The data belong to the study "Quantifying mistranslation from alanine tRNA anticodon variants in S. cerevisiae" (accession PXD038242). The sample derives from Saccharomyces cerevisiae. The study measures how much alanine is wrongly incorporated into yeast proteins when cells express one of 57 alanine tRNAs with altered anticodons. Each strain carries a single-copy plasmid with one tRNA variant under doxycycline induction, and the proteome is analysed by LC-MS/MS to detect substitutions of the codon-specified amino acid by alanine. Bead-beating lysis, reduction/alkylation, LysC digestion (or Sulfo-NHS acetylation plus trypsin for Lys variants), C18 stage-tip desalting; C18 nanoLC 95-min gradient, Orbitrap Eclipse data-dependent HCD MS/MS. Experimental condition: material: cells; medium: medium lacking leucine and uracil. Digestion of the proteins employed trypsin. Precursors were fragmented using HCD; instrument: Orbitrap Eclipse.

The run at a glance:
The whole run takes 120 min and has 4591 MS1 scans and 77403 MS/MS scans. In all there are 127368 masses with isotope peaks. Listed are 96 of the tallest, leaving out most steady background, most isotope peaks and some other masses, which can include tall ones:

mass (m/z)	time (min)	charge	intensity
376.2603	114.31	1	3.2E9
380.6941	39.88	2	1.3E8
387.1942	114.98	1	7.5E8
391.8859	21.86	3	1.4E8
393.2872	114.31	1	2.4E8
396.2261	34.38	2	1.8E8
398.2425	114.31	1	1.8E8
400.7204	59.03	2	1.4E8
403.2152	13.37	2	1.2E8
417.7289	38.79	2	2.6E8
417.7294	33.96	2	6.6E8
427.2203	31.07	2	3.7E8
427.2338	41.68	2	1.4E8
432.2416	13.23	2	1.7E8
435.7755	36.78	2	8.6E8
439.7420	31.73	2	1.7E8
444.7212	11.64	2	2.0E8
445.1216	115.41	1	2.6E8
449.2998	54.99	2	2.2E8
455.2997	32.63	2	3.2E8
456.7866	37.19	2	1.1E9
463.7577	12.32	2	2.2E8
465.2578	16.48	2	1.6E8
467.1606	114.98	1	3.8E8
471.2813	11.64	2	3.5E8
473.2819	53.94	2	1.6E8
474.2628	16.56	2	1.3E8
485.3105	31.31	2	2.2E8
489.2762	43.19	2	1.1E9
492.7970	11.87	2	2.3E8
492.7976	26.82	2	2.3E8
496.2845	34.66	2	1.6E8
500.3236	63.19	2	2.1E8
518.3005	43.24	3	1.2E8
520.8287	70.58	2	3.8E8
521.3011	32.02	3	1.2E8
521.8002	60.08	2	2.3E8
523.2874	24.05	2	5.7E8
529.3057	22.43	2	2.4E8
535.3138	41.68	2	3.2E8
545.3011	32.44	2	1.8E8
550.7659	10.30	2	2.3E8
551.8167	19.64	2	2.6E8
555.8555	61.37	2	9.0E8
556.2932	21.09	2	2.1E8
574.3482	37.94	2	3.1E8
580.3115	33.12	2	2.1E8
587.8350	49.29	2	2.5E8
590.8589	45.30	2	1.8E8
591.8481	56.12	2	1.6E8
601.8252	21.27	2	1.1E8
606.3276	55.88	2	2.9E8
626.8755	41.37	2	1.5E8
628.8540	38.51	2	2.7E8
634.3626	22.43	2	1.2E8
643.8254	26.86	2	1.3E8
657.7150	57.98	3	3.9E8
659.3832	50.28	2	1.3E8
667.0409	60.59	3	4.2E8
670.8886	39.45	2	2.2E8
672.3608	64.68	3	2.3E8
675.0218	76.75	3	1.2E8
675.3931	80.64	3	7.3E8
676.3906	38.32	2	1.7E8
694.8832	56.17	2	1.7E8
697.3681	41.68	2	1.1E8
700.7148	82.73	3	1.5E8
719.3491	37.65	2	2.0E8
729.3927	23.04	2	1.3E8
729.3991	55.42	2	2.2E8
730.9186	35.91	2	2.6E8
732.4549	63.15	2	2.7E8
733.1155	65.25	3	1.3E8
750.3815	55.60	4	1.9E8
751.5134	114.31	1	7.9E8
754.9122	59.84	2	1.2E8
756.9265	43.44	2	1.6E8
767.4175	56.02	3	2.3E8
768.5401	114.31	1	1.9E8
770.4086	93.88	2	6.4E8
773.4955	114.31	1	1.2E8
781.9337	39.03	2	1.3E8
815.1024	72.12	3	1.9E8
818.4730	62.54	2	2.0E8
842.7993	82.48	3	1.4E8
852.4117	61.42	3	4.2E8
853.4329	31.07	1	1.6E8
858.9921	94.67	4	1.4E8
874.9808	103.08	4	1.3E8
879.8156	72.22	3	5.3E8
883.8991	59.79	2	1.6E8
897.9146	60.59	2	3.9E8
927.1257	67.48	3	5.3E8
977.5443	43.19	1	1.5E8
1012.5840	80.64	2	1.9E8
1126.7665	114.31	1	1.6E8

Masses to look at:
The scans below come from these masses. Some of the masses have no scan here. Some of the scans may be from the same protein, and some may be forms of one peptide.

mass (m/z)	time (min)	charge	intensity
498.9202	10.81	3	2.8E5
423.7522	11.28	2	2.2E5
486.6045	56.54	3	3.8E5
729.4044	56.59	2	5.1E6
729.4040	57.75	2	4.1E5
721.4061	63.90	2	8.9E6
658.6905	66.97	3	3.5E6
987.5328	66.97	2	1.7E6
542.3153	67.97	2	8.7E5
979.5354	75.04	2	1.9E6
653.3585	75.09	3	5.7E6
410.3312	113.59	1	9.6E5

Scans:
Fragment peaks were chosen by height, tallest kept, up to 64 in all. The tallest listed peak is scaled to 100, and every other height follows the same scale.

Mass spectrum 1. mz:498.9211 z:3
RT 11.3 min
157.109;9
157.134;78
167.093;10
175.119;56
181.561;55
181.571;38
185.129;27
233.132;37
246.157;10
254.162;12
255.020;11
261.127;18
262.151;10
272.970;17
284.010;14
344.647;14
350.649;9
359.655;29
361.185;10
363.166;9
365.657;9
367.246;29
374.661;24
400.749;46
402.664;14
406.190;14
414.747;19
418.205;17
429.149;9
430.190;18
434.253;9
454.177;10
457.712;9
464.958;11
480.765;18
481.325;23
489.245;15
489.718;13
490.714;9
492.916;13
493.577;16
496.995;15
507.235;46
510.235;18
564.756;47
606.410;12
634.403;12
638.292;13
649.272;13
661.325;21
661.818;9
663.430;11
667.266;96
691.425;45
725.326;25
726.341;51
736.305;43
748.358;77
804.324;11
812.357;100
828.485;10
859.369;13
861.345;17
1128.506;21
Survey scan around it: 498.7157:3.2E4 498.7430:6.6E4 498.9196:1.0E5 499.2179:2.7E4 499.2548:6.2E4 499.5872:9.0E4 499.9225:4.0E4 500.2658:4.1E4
What it could be:
#1 RPIPK(ac)GHC(cam)TAC(cam)R (confident)
From: Acetyl-CoA carboxylase (ACC1, Q00955)
Ion assignments: 157.11: y1-H2O+ | 175.12: y1+ | 254.16: b2+ | 367.25: b3+ | 402.66: y6++ | 406.19: y3+ | 414.75: b7++ | 492.92: parent-H2O+++ | 507.24: y4+ | 564.76: y9++ | 606.41: a5+ | 634.40: b5+ | 663.43: a6+ | 667.27: y5+ | 691.43: b6+ | 804.32: y6+ | 828.49: b7+ | 861.35: y7+ | 1128.51: y9+

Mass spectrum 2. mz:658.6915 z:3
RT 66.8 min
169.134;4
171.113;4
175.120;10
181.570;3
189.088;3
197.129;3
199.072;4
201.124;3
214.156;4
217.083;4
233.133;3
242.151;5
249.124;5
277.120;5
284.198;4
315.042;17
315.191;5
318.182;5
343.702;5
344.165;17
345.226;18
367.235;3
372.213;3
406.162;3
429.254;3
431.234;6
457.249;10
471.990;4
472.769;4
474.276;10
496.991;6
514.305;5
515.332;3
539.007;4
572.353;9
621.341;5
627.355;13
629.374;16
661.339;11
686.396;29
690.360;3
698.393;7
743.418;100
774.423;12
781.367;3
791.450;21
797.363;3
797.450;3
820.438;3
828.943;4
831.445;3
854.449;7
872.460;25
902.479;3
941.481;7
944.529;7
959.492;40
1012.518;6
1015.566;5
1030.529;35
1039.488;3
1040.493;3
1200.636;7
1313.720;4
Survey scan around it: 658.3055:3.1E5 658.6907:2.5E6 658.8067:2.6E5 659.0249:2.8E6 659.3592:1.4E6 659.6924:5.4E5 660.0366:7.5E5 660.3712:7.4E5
What it could be:
#1 IGFPVM(ox)IK(ac)ASEGGGGK(ac)GIR (fairly confident)
From: Acetyl-CoA carboxylase (ACC1, Q00955) (or a close relative)
Ion assignments: 169.13: PV-CO internal | 171.11: b2+ | 175.12: y1+ | 189.09: SE-CO internal | 197.13: PV internal | 199.07: SE-H2O internal | 214.16: K(ac)A-CO internal | 217.08: SE internal | 242.15: K(ac)A internal | 284.20: IK(ac) internal | 315.19: y6++ | 318.18: b3+ | 343.70: y7++ | 344.17: PVM(ox) internal | 345.23: y3+ | 372.21: y8++ | 431.23: M(ox)IK(ac) internal | 457.25: PVM(ox)I internal | 472.77: b8++ | 514.31: b5+ | 515.33: y4+ | 572.35: y5+ | 627.36: PVM(ox)IK(ac) internal | 629.37: y6+ | 661.34: b6+ | 686.40: y7+ | 698.39: PVM(ox)IK(ac)A internal | 743.42: y8+ | 774.42: b7+ | 828.94: y16++ | 854.45: y9-H2O+ | 872.46: y9+ | 902.48: y17++ | 941.48: y10-H2O+ | 944.53: b8+ | 959.49: y10+ | 1012.52: y11-H2O+ | 1015.57: b9+ | 1030.53: y11+ | 1200.64: y12+ | 1313.72: y13+

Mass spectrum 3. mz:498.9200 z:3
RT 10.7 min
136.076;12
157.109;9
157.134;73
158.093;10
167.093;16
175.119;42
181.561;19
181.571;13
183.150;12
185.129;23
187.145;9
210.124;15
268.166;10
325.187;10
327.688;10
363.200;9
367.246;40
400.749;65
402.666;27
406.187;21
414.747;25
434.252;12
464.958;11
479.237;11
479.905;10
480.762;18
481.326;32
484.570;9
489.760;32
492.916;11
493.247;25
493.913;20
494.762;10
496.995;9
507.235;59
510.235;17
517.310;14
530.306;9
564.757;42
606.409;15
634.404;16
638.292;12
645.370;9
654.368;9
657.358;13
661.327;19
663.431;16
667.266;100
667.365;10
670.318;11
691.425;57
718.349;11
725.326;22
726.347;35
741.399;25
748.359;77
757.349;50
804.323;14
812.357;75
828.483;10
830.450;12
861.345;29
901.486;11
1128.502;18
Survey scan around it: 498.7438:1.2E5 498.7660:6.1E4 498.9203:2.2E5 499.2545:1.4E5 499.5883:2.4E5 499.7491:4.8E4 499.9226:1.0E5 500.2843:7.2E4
Same precursor as scan 1. The peaks in common include that scan's y3+, y4+, y5+, y6+, y6++, y7+, y9+ and y9++.
What it could be:
#1 RPIPK(ac)GHC(cam)TAC(cam)R (confident)
From: Acetyl-CoA carboxylase (ACC1, Q00955)
Ion assignments: 157.11: y1-H2O+ | 158.09: y1-NH3+ | 175.12: y1+ | 325.19: PK(ac)G internal | 367.25: b3+ | 402.67: y6++ | 406.19: y3+ | 414.75: b7++ | 492.92: parent-H2O+++ | 493.25: parent-NH3+++ | 494.76: b8++ | 507.24: y4+ | 564.76: y9++ | 606.41: a5+ | 634.40: b5+ | 663.43: a6+ | 667.27: y5+ | 691.43: b6+ | 804.32: y6+ | 828.48: b7+ | 861.35: y7+ | 1128.50: y9+

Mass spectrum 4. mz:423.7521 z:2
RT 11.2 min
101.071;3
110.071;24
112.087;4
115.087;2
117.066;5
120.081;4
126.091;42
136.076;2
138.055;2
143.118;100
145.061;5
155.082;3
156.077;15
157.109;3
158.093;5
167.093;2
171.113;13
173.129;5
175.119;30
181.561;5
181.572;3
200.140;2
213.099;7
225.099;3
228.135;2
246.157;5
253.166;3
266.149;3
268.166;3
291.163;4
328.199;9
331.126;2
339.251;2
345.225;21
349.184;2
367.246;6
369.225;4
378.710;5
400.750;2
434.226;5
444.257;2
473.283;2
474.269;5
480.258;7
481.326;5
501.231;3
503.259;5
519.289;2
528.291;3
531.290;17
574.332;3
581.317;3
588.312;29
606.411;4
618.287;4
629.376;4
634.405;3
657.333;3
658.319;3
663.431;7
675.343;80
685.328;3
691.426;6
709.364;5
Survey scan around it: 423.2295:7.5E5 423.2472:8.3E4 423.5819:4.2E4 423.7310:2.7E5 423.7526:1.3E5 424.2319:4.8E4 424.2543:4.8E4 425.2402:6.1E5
What it could be: unassigned

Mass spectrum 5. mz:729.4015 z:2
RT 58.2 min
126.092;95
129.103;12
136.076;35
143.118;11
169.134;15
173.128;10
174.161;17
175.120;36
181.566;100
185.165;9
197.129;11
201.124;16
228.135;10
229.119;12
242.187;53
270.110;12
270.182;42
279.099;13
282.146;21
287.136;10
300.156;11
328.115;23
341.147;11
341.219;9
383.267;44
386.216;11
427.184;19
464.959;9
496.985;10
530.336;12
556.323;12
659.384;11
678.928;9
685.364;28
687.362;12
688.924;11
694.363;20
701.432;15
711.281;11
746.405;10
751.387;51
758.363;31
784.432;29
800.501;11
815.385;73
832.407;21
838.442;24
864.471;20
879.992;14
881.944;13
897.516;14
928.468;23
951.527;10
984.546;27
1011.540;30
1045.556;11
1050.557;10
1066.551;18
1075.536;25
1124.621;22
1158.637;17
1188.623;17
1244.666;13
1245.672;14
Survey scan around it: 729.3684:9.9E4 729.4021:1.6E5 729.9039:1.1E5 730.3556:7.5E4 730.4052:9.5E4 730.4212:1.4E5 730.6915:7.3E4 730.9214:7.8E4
What it could be:
#1 K(ac)VIFIGPPGNAM(ox)R (confident)
From: Acetyl-CoA carboxylase (ACC1, Q00955)
Ion assignments: 126.09: Imm-K(ac)-NH3 | 143.12: a1+ | 175.12: y1+ | 242.19: a2+ | 270.18: b2+ | 383.27: b3+ | 530.34: b4+ | 694.36: y7-CH4SO+ | 751.39: y8-CH4SO+ | 758.36: y7+ | 815.39: y8+ | 864.47: y9-CH4SO+ | 928.47: y9+ | 1011.54: y10-CH4SO+ | 1075.54: y10+ | 1124.62: y11-CH4SO+ | 1188.62: y11+

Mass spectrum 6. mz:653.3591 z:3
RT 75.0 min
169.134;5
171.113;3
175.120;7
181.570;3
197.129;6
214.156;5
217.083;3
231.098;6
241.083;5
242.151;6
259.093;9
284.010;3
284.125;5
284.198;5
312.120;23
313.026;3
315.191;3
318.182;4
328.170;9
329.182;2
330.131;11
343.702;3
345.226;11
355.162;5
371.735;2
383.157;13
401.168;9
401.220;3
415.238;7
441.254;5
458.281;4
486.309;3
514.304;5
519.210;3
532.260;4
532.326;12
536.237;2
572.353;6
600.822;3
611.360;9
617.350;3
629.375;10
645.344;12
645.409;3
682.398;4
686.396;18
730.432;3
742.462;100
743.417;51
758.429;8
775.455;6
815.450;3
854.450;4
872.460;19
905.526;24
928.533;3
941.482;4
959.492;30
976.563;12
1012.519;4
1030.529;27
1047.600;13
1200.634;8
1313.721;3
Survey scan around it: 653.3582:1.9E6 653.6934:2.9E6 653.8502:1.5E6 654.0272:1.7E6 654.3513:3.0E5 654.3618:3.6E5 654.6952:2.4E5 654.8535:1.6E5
Relative to scan 2, the neutral mass is about 16.00 Da lighter. Shared peaks include scan 2's y7+, y7++, y8+, y9+, y10+, y11+, y12+ and y13+. Moved by the same mass: that scan's b6+ to 645.34, b7+ to 758.43, b8+ to 928.53.
What it could be:
#1 IGFPVMIK(ac)ASEGGGGK(ac)GIR (fairly confident)
From: Acetyl-CoA carboxylase (ACC1, Q00955) (or a close relative)
Ion assignments: 169.13: PV-CO internal | 171.11: b2+ | 175.12: y1+ | 197.13: PV internal | 214.16: K(ac)A-CO internal | 217.08: SE internal | 242.15: K(ac)A internal | 284.20: IK(ac) internal | 315.19: y6++ | 318.18: b3+ | 328.17: PVM internal | 329.18: K(ac)AS internal | 343.70: y7++ | 345.23: y3+ | 401.22: GFPV internal | 415.24: b4+ | 441.25: PVMI internal | 486.31: a5+ | 514.30: b5+ | 572.35: y5+ | 600.82: y12++ | 611.36: PVMIK(ac) internal | 617.35: a6+ | 629.38: y6+ | 645.34: b6+ | 682.40: PVMIK(ac)A internal | 686.40: y7+ | 730.43: a7+ | 743.42: y8+ | 758.43: b7+ | 854.45: y9-H2O+ | 872.46: y9+ | 928.53: b8+ | 941.48: y10-H2O+ | 959.49: y10+ | 1012.52: y11-H2O+ | 1030.53: y11+ | 1200.63: y12+ | 1313.72: y13+

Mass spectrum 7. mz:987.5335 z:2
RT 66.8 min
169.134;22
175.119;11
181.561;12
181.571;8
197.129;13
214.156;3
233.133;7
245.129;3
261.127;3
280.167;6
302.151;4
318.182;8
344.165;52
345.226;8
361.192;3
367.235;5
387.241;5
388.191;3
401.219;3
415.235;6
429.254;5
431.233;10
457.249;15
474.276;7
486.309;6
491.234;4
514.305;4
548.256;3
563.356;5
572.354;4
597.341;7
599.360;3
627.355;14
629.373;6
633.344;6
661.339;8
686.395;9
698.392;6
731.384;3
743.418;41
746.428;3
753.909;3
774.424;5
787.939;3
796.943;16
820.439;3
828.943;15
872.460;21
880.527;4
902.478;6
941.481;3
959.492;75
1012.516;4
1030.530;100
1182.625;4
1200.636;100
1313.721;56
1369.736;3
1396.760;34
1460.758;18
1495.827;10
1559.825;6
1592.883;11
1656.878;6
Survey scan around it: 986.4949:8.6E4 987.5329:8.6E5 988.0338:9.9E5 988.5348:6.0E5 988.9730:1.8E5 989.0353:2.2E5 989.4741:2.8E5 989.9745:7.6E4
Same neutral mass as scan 2, at another charge and at about the same time. The peaks in common include that scan's y8+, y9+, y10+, y11+, y12+, y13+, y16++ and y17++.
What it could be:
#1 IGFPVM(ox)IK(ac)ASEGGGGK(ac)GIR (fairly confident)
From: Acetyl-CoA carboxylase (ACC1, Q00955) (or a close relative)
Ion assignments: 169.13: PV-CO internal | 175.12: y1+ | 197.13: PV internal | 233.13: M(ox)I-CO internal | 245.13: FP internal | 261.13: M(ox)I internal | 302.15: GFP internal | 318.18: b3+ | 344.17: PVM(ox) internal | 345.23: y3+ | 387.24: a4+ | 401.22: GFPV internal | 415.24: b4+ | 431.23: M(ox)IK(ac) internal | 457.25: PVM(ox)I internal | 486.31: a5+ | 491.23: FPVM(ox) internal | 514.31: b5+ | 572.35: y5+ | 597.34: b6-CH4SO+ | 627.36: PVM(ox)IK(ac) internal | 629.37: y6+ | 633.34: a6+ | 661.34: b6+ | 686.40: y7+ | 698.39: PVM(ox)IK(ac)A internal | 743.42: y8+ | 746.43: a7+ | 774.42: b7+ | 796.94: y16-CH4SO++ | 828.94: y16++ | 872.46: y9+ | 880.53: b8-CH4SO+ | 902.48: y17++ | 941.48: y10-H2O+ | 959.49: y10+ | 1012.52: y11-H2O+ | 1030.53: y11+ | 1182.63: y12-H2O+ | 1200.64: y12+ | 1313.72: y13+ | 1396.76: y14-CH4SO+ | 1460.76: y14+ | 1495.83: y15-CH4SO+ | 1559.83: y15+ | 1592.88: y16-CH4SO+ | 1656.88: y16+

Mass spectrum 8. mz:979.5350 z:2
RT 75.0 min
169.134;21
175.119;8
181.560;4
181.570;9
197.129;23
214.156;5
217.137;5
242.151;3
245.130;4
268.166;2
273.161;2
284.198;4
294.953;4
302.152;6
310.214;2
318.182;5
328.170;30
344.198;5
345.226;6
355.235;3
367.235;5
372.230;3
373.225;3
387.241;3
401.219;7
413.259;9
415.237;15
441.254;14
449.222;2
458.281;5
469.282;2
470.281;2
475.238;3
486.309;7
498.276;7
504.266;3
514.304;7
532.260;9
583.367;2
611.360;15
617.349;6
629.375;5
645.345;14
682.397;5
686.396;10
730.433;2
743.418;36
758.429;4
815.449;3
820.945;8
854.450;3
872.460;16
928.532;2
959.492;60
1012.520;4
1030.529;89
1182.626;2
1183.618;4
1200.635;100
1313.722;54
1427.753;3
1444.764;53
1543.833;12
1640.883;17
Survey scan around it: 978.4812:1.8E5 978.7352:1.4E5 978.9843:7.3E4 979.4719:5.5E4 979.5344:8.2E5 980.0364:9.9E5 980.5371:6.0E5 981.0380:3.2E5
The same neutral mass as scan 6, in a different charge state and at about the same time. The peaks in common include that scan's y6+, y7+, y8+, y9+, y10+, y11+, y12+ and y13+.
What it could be:
#1 IGFPVMIK(ac)ASEGGGGK(ac)GIR (fairly confident)
From: Acetyl-CoA carboxylase (ACC1, Q00955) (or a close relative)
Ion assignments: 169.13: PV-CO internal | 175.12: y1+ | 197.13: PV internal | 214.16: K(ac)A-CO internal | 242.15: K(ac)A internal | 245.13: FP internal | 284.20: IK(ac) internal | 302.15: GFP internal | 318.18: b3+ | 328.17: PVM internal | 344.20: FPV internal | 345.23: y3+ | 355.24: IK(ac)A internal | 387.24: a4+ | 401.22: GFPV internal | 415.24: b4+ | 441.25: PVMI internal | 475.24: FPVM internal | 486.31: a5+ | 514.30: b5+ | 611.36: PVMIK(ac) internal | 617.35: a6+ | 629.38: y6+ | 645.35: b6+ | 682.40: PVMIK(ac)A internal | 686.40: y7+ | 730.43: a7+ | 743.42: y8+ | 758.43: b7+ | 820.95: y16++ | 854.45: y9-H2O+ | 872.46: y9+ | 928.53: b8+ | 959.49: y10+ | 1012.52: y11-H2O+ | 1030.53: y11+ | 1182.63: y12-H2O+ | 1183.62: y12-NH3+ | 1200.64: y12+ | 1313.72: y13+ | 1444.76: y14+ | 1543.83: y15+ | 1640.88: y16+

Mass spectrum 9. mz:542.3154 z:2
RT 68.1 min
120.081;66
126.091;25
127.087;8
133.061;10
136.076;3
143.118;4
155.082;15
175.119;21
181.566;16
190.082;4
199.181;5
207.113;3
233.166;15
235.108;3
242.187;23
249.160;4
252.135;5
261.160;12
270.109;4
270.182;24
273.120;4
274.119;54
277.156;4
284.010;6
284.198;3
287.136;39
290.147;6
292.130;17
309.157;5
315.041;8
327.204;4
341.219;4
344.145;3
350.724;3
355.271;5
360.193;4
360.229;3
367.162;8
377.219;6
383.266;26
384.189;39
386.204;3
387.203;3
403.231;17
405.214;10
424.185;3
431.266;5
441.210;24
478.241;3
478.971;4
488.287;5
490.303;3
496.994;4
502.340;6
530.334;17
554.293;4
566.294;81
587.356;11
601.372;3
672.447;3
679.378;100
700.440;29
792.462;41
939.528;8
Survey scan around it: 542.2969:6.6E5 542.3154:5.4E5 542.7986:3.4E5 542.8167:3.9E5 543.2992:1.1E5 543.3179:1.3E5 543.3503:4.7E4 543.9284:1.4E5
Against scan 5, the neutral mass is about 374.17 Da lighter. Shared peaks include that scan's b2+, b3+ and b4+. Moved by the same mass: scan 5's y7+ to 384.19 (y4+ here), y8+ to 441.21 (y5+ here), y9+ to 554.29 (y6+ here).
What it could be:
#1 K(ac)VIFIGPPGN (confident)
From: Acetyl-CoA carboxylase (ACC1, Q00955)
Ion assignments: 120.08: Imm-F | 126.09: Imm-K(ac)-NH3 | 133.06: y1+ | 143.12: a1+ | 190.08: y2+ | 242.19: a2+ | 252.14: GPP internal | 270.11: y3-NH3+ | 270.18: b2+ | 287.14: y3+ | 309.16: GPPG internal | 350.72: b6++ | 355.27: a3+ | 360.23: VIF internal | 367.16: y4-NH3+ | 383.27: b3+ | 384.19: y4+ | 424.19: y5-NH3+ | 431.27: IFIG internal | 441.21: y5+ | 502.34: a4+ | 530.33: b4+ | 554.29: y6+ | 672.45: a6+ | 700.44: b6+

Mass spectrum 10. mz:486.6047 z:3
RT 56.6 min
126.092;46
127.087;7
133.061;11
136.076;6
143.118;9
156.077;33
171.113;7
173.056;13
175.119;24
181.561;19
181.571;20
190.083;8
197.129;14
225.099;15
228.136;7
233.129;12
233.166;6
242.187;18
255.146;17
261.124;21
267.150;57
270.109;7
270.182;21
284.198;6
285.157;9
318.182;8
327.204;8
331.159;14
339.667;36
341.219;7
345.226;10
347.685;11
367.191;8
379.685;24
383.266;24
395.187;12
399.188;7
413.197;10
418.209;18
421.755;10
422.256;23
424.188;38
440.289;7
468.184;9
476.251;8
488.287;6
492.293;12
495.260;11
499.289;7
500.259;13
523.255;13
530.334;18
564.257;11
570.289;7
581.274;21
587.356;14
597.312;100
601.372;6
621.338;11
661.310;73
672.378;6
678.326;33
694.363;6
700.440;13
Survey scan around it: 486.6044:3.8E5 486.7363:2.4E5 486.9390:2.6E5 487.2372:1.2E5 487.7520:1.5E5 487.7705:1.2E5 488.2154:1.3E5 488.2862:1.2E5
The same neutral mass as scan 5, in a different charge state, but 2 min earlier. Shared peaks include that scan's b2+, b3+, b4+ and y1+.
What it could be:
#1 K(ac)VIFIGPPGNAM(ox)R (confident)
From: Acetyl-CoA carboxylase (ACC1, Q00955)
Ion assignments: 126.09: Imm-K(ac)-NH3 | 143.12: a1+ | 175.12: y1+ | 242.19: a2+ | 270.18: b2+ | 318.18: FIG internal | 331.16: y6++ | 347.69: y7-CH4SO++ | 379.69: y7++ | 383.27: b3+ | 500.26: y5-CH4SO+ | 530.33: b4+ | 564.26: y5+ | 597.31: y6-CH4SO+ | 661.31: y6+ | 694.36: y7-CH4SO+ | 700.44: b6+

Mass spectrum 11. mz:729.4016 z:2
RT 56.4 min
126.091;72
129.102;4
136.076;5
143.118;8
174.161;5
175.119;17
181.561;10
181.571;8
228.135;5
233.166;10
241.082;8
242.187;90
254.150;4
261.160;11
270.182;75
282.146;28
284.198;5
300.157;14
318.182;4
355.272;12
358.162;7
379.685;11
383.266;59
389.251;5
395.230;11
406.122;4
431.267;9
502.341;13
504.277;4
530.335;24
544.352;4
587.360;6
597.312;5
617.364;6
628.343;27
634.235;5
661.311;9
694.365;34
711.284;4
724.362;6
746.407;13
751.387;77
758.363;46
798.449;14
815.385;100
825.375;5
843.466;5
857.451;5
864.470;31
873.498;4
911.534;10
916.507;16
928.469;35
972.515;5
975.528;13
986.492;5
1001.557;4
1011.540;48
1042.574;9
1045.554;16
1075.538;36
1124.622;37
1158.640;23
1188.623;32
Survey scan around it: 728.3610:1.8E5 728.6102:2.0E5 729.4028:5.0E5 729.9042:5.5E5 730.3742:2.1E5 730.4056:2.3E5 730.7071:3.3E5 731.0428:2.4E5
The same precursor as scan 5, but 2 min earlier. Shared peaks include that scan's b3+, b4+, y1+, y7+, y8+, y9+, y10+ and y11+.
What it could be:
#1 K(ac)VIFIGPPGNAM(ox)R (confident)
From: Acetyl-CoA carboxylase (ACC1, Q00955)
Ion assignments: 126.09: Imm-K(ac)-NH3 | 143.12: a1+ | 175.12: y1+ | 233.17: IF-CO internal | 242.19: a2+ | 261.16: IF internal | 270.18: b2+ | 318.18: FIG internal | 355.27: a3+ | 379.69: y7++ | 383.27: b3+ | 431.27: IFIG internal | 502.34: a4+ | 530.34: b4+ | 597.31: y6-CH4SO+ | 661.31: y6+ | 694.37: y7-CH4SO+ | 751.39: y8-CH4SO+ | 758.36: y7+ | 815.39: y8+ | 864.47: y9-CH4SO+ | 928.47: y9+ | 1011.54: y10-CH4SO+ | 1075.54: y10+ | 1124.62: y11-CH4SO+ | 1188.62: y11+

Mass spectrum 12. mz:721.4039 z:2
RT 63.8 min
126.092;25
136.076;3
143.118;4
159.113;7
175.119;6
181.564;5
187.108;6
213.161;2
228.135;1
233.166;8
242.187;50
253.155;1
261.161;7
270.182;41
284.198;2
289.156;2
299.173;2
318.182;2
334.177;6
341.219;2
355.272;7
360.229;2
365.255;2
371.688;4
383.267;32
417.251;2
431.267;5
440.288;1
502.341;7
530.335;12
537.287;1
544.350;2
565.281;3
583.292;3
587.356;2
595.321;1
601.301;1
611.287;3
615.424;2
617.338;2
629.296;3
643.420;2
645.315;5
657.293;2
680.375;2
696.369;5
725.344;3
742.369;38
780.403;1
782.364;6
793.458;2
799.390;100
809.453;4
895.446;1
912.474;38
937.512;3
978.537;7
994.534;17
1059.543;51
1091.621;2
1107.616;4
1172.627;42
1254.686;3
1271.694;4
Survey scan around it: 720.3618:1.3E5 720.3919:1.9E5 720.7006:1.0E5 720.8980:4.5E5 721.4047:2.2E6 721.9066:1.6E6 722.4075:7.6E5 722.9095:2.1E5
Compared with scan 5, this peptide measures about 16.00 Da lighter. Shared peaks include that scan's b2+, b3+, b4+ and y1+. Moved by the same mass: scan 5's y7+ to 742.37, y8+ to 799.39, y9+ to 912.47, y10+ to 1059.54, y11+ to 1172.63.
What it could be:
#1 K(ac)VIFIGPPGNAMR (confident)
From: Acetyl-CoA carboxylase (ACC1, Q00955)
Ion assignments: 126.09: Imm-K(ac)-NH3 | 143.12: a1+ | 175.12: y1+ | 213.16: VI internal | 233.17: IF-CO internal | 242.19: a2+ | 253.16: b2-NH3+ | 261.16: IF internal | 270.18: b2+ | 318.18: FIG internal | 355.27: a3+ | 360.23: VIF internal | 365.26: b3-H2O+ | 371.69: y7++ | 383.27: b3+ | 431.27: IFIG internal | 502.34: a4+ | 530.34: b4+ | 615.42: a5+ | 643.42: b5+ | 645.32: y6+ | 725.34: y7-NH3+ | 742.37: y7+ | 782.36: y8-NH3+ | 799.39: y8+ | 895.45: y9-NH3+ | 912.47: y9+ | 1059.54: y10+ | 1172.63: y11+ | 1271.69: y12+

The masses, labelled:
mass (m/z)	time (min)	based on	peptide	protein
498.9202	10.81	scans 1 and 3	RPIPK(ac)GHC(cam)TAC(cam)R	ACC1
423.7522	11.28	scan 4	not assigned	-
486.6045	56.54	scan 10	K(ac)VIFIGPPGNAM(ox)R	ACC1
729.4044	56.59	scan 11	K(ac)VIFIGPPGNAM(ox)R	ACC1
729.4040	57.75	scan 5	K(ac)VIFIGPPGNAM(ox)R	ACC1
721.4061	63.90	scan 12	K(ac)VIFIGPPGNAMR	ACC1
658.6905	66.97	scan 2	IGFPVM(ox)IK(ac)ASEGGGGK(ac)GIR	ACC1 (or a close relative)
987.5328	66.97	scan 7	IGFPVM(ox)IK(ac)ASEGGGGK(ac)GIR	ACC1 (or a close relative)
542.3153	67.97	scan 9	K(ac)VIFIGPPGN	ACC1
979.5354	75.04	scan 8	IGFPVMIK(ac)ASEGGGGK(ac)GIR	ACC1 (or a close relative)
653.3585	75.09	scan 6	IGFPVMIK(ac)ASEGGGGK(ac)GIR	ACC1 (or a close relative)
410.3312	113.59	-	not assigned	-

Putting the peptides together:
- Scans 1, 2, 3, 5, 6, 7, 8, 9, 10, 11 and 12: 4 peptides of Acetyl-CoA carboxylase (ACC1, Q00955). These scans cover residues 169-181, 245-263 and 447-458 of its 2233 residues. 1 of the peptides could also come from a close relative.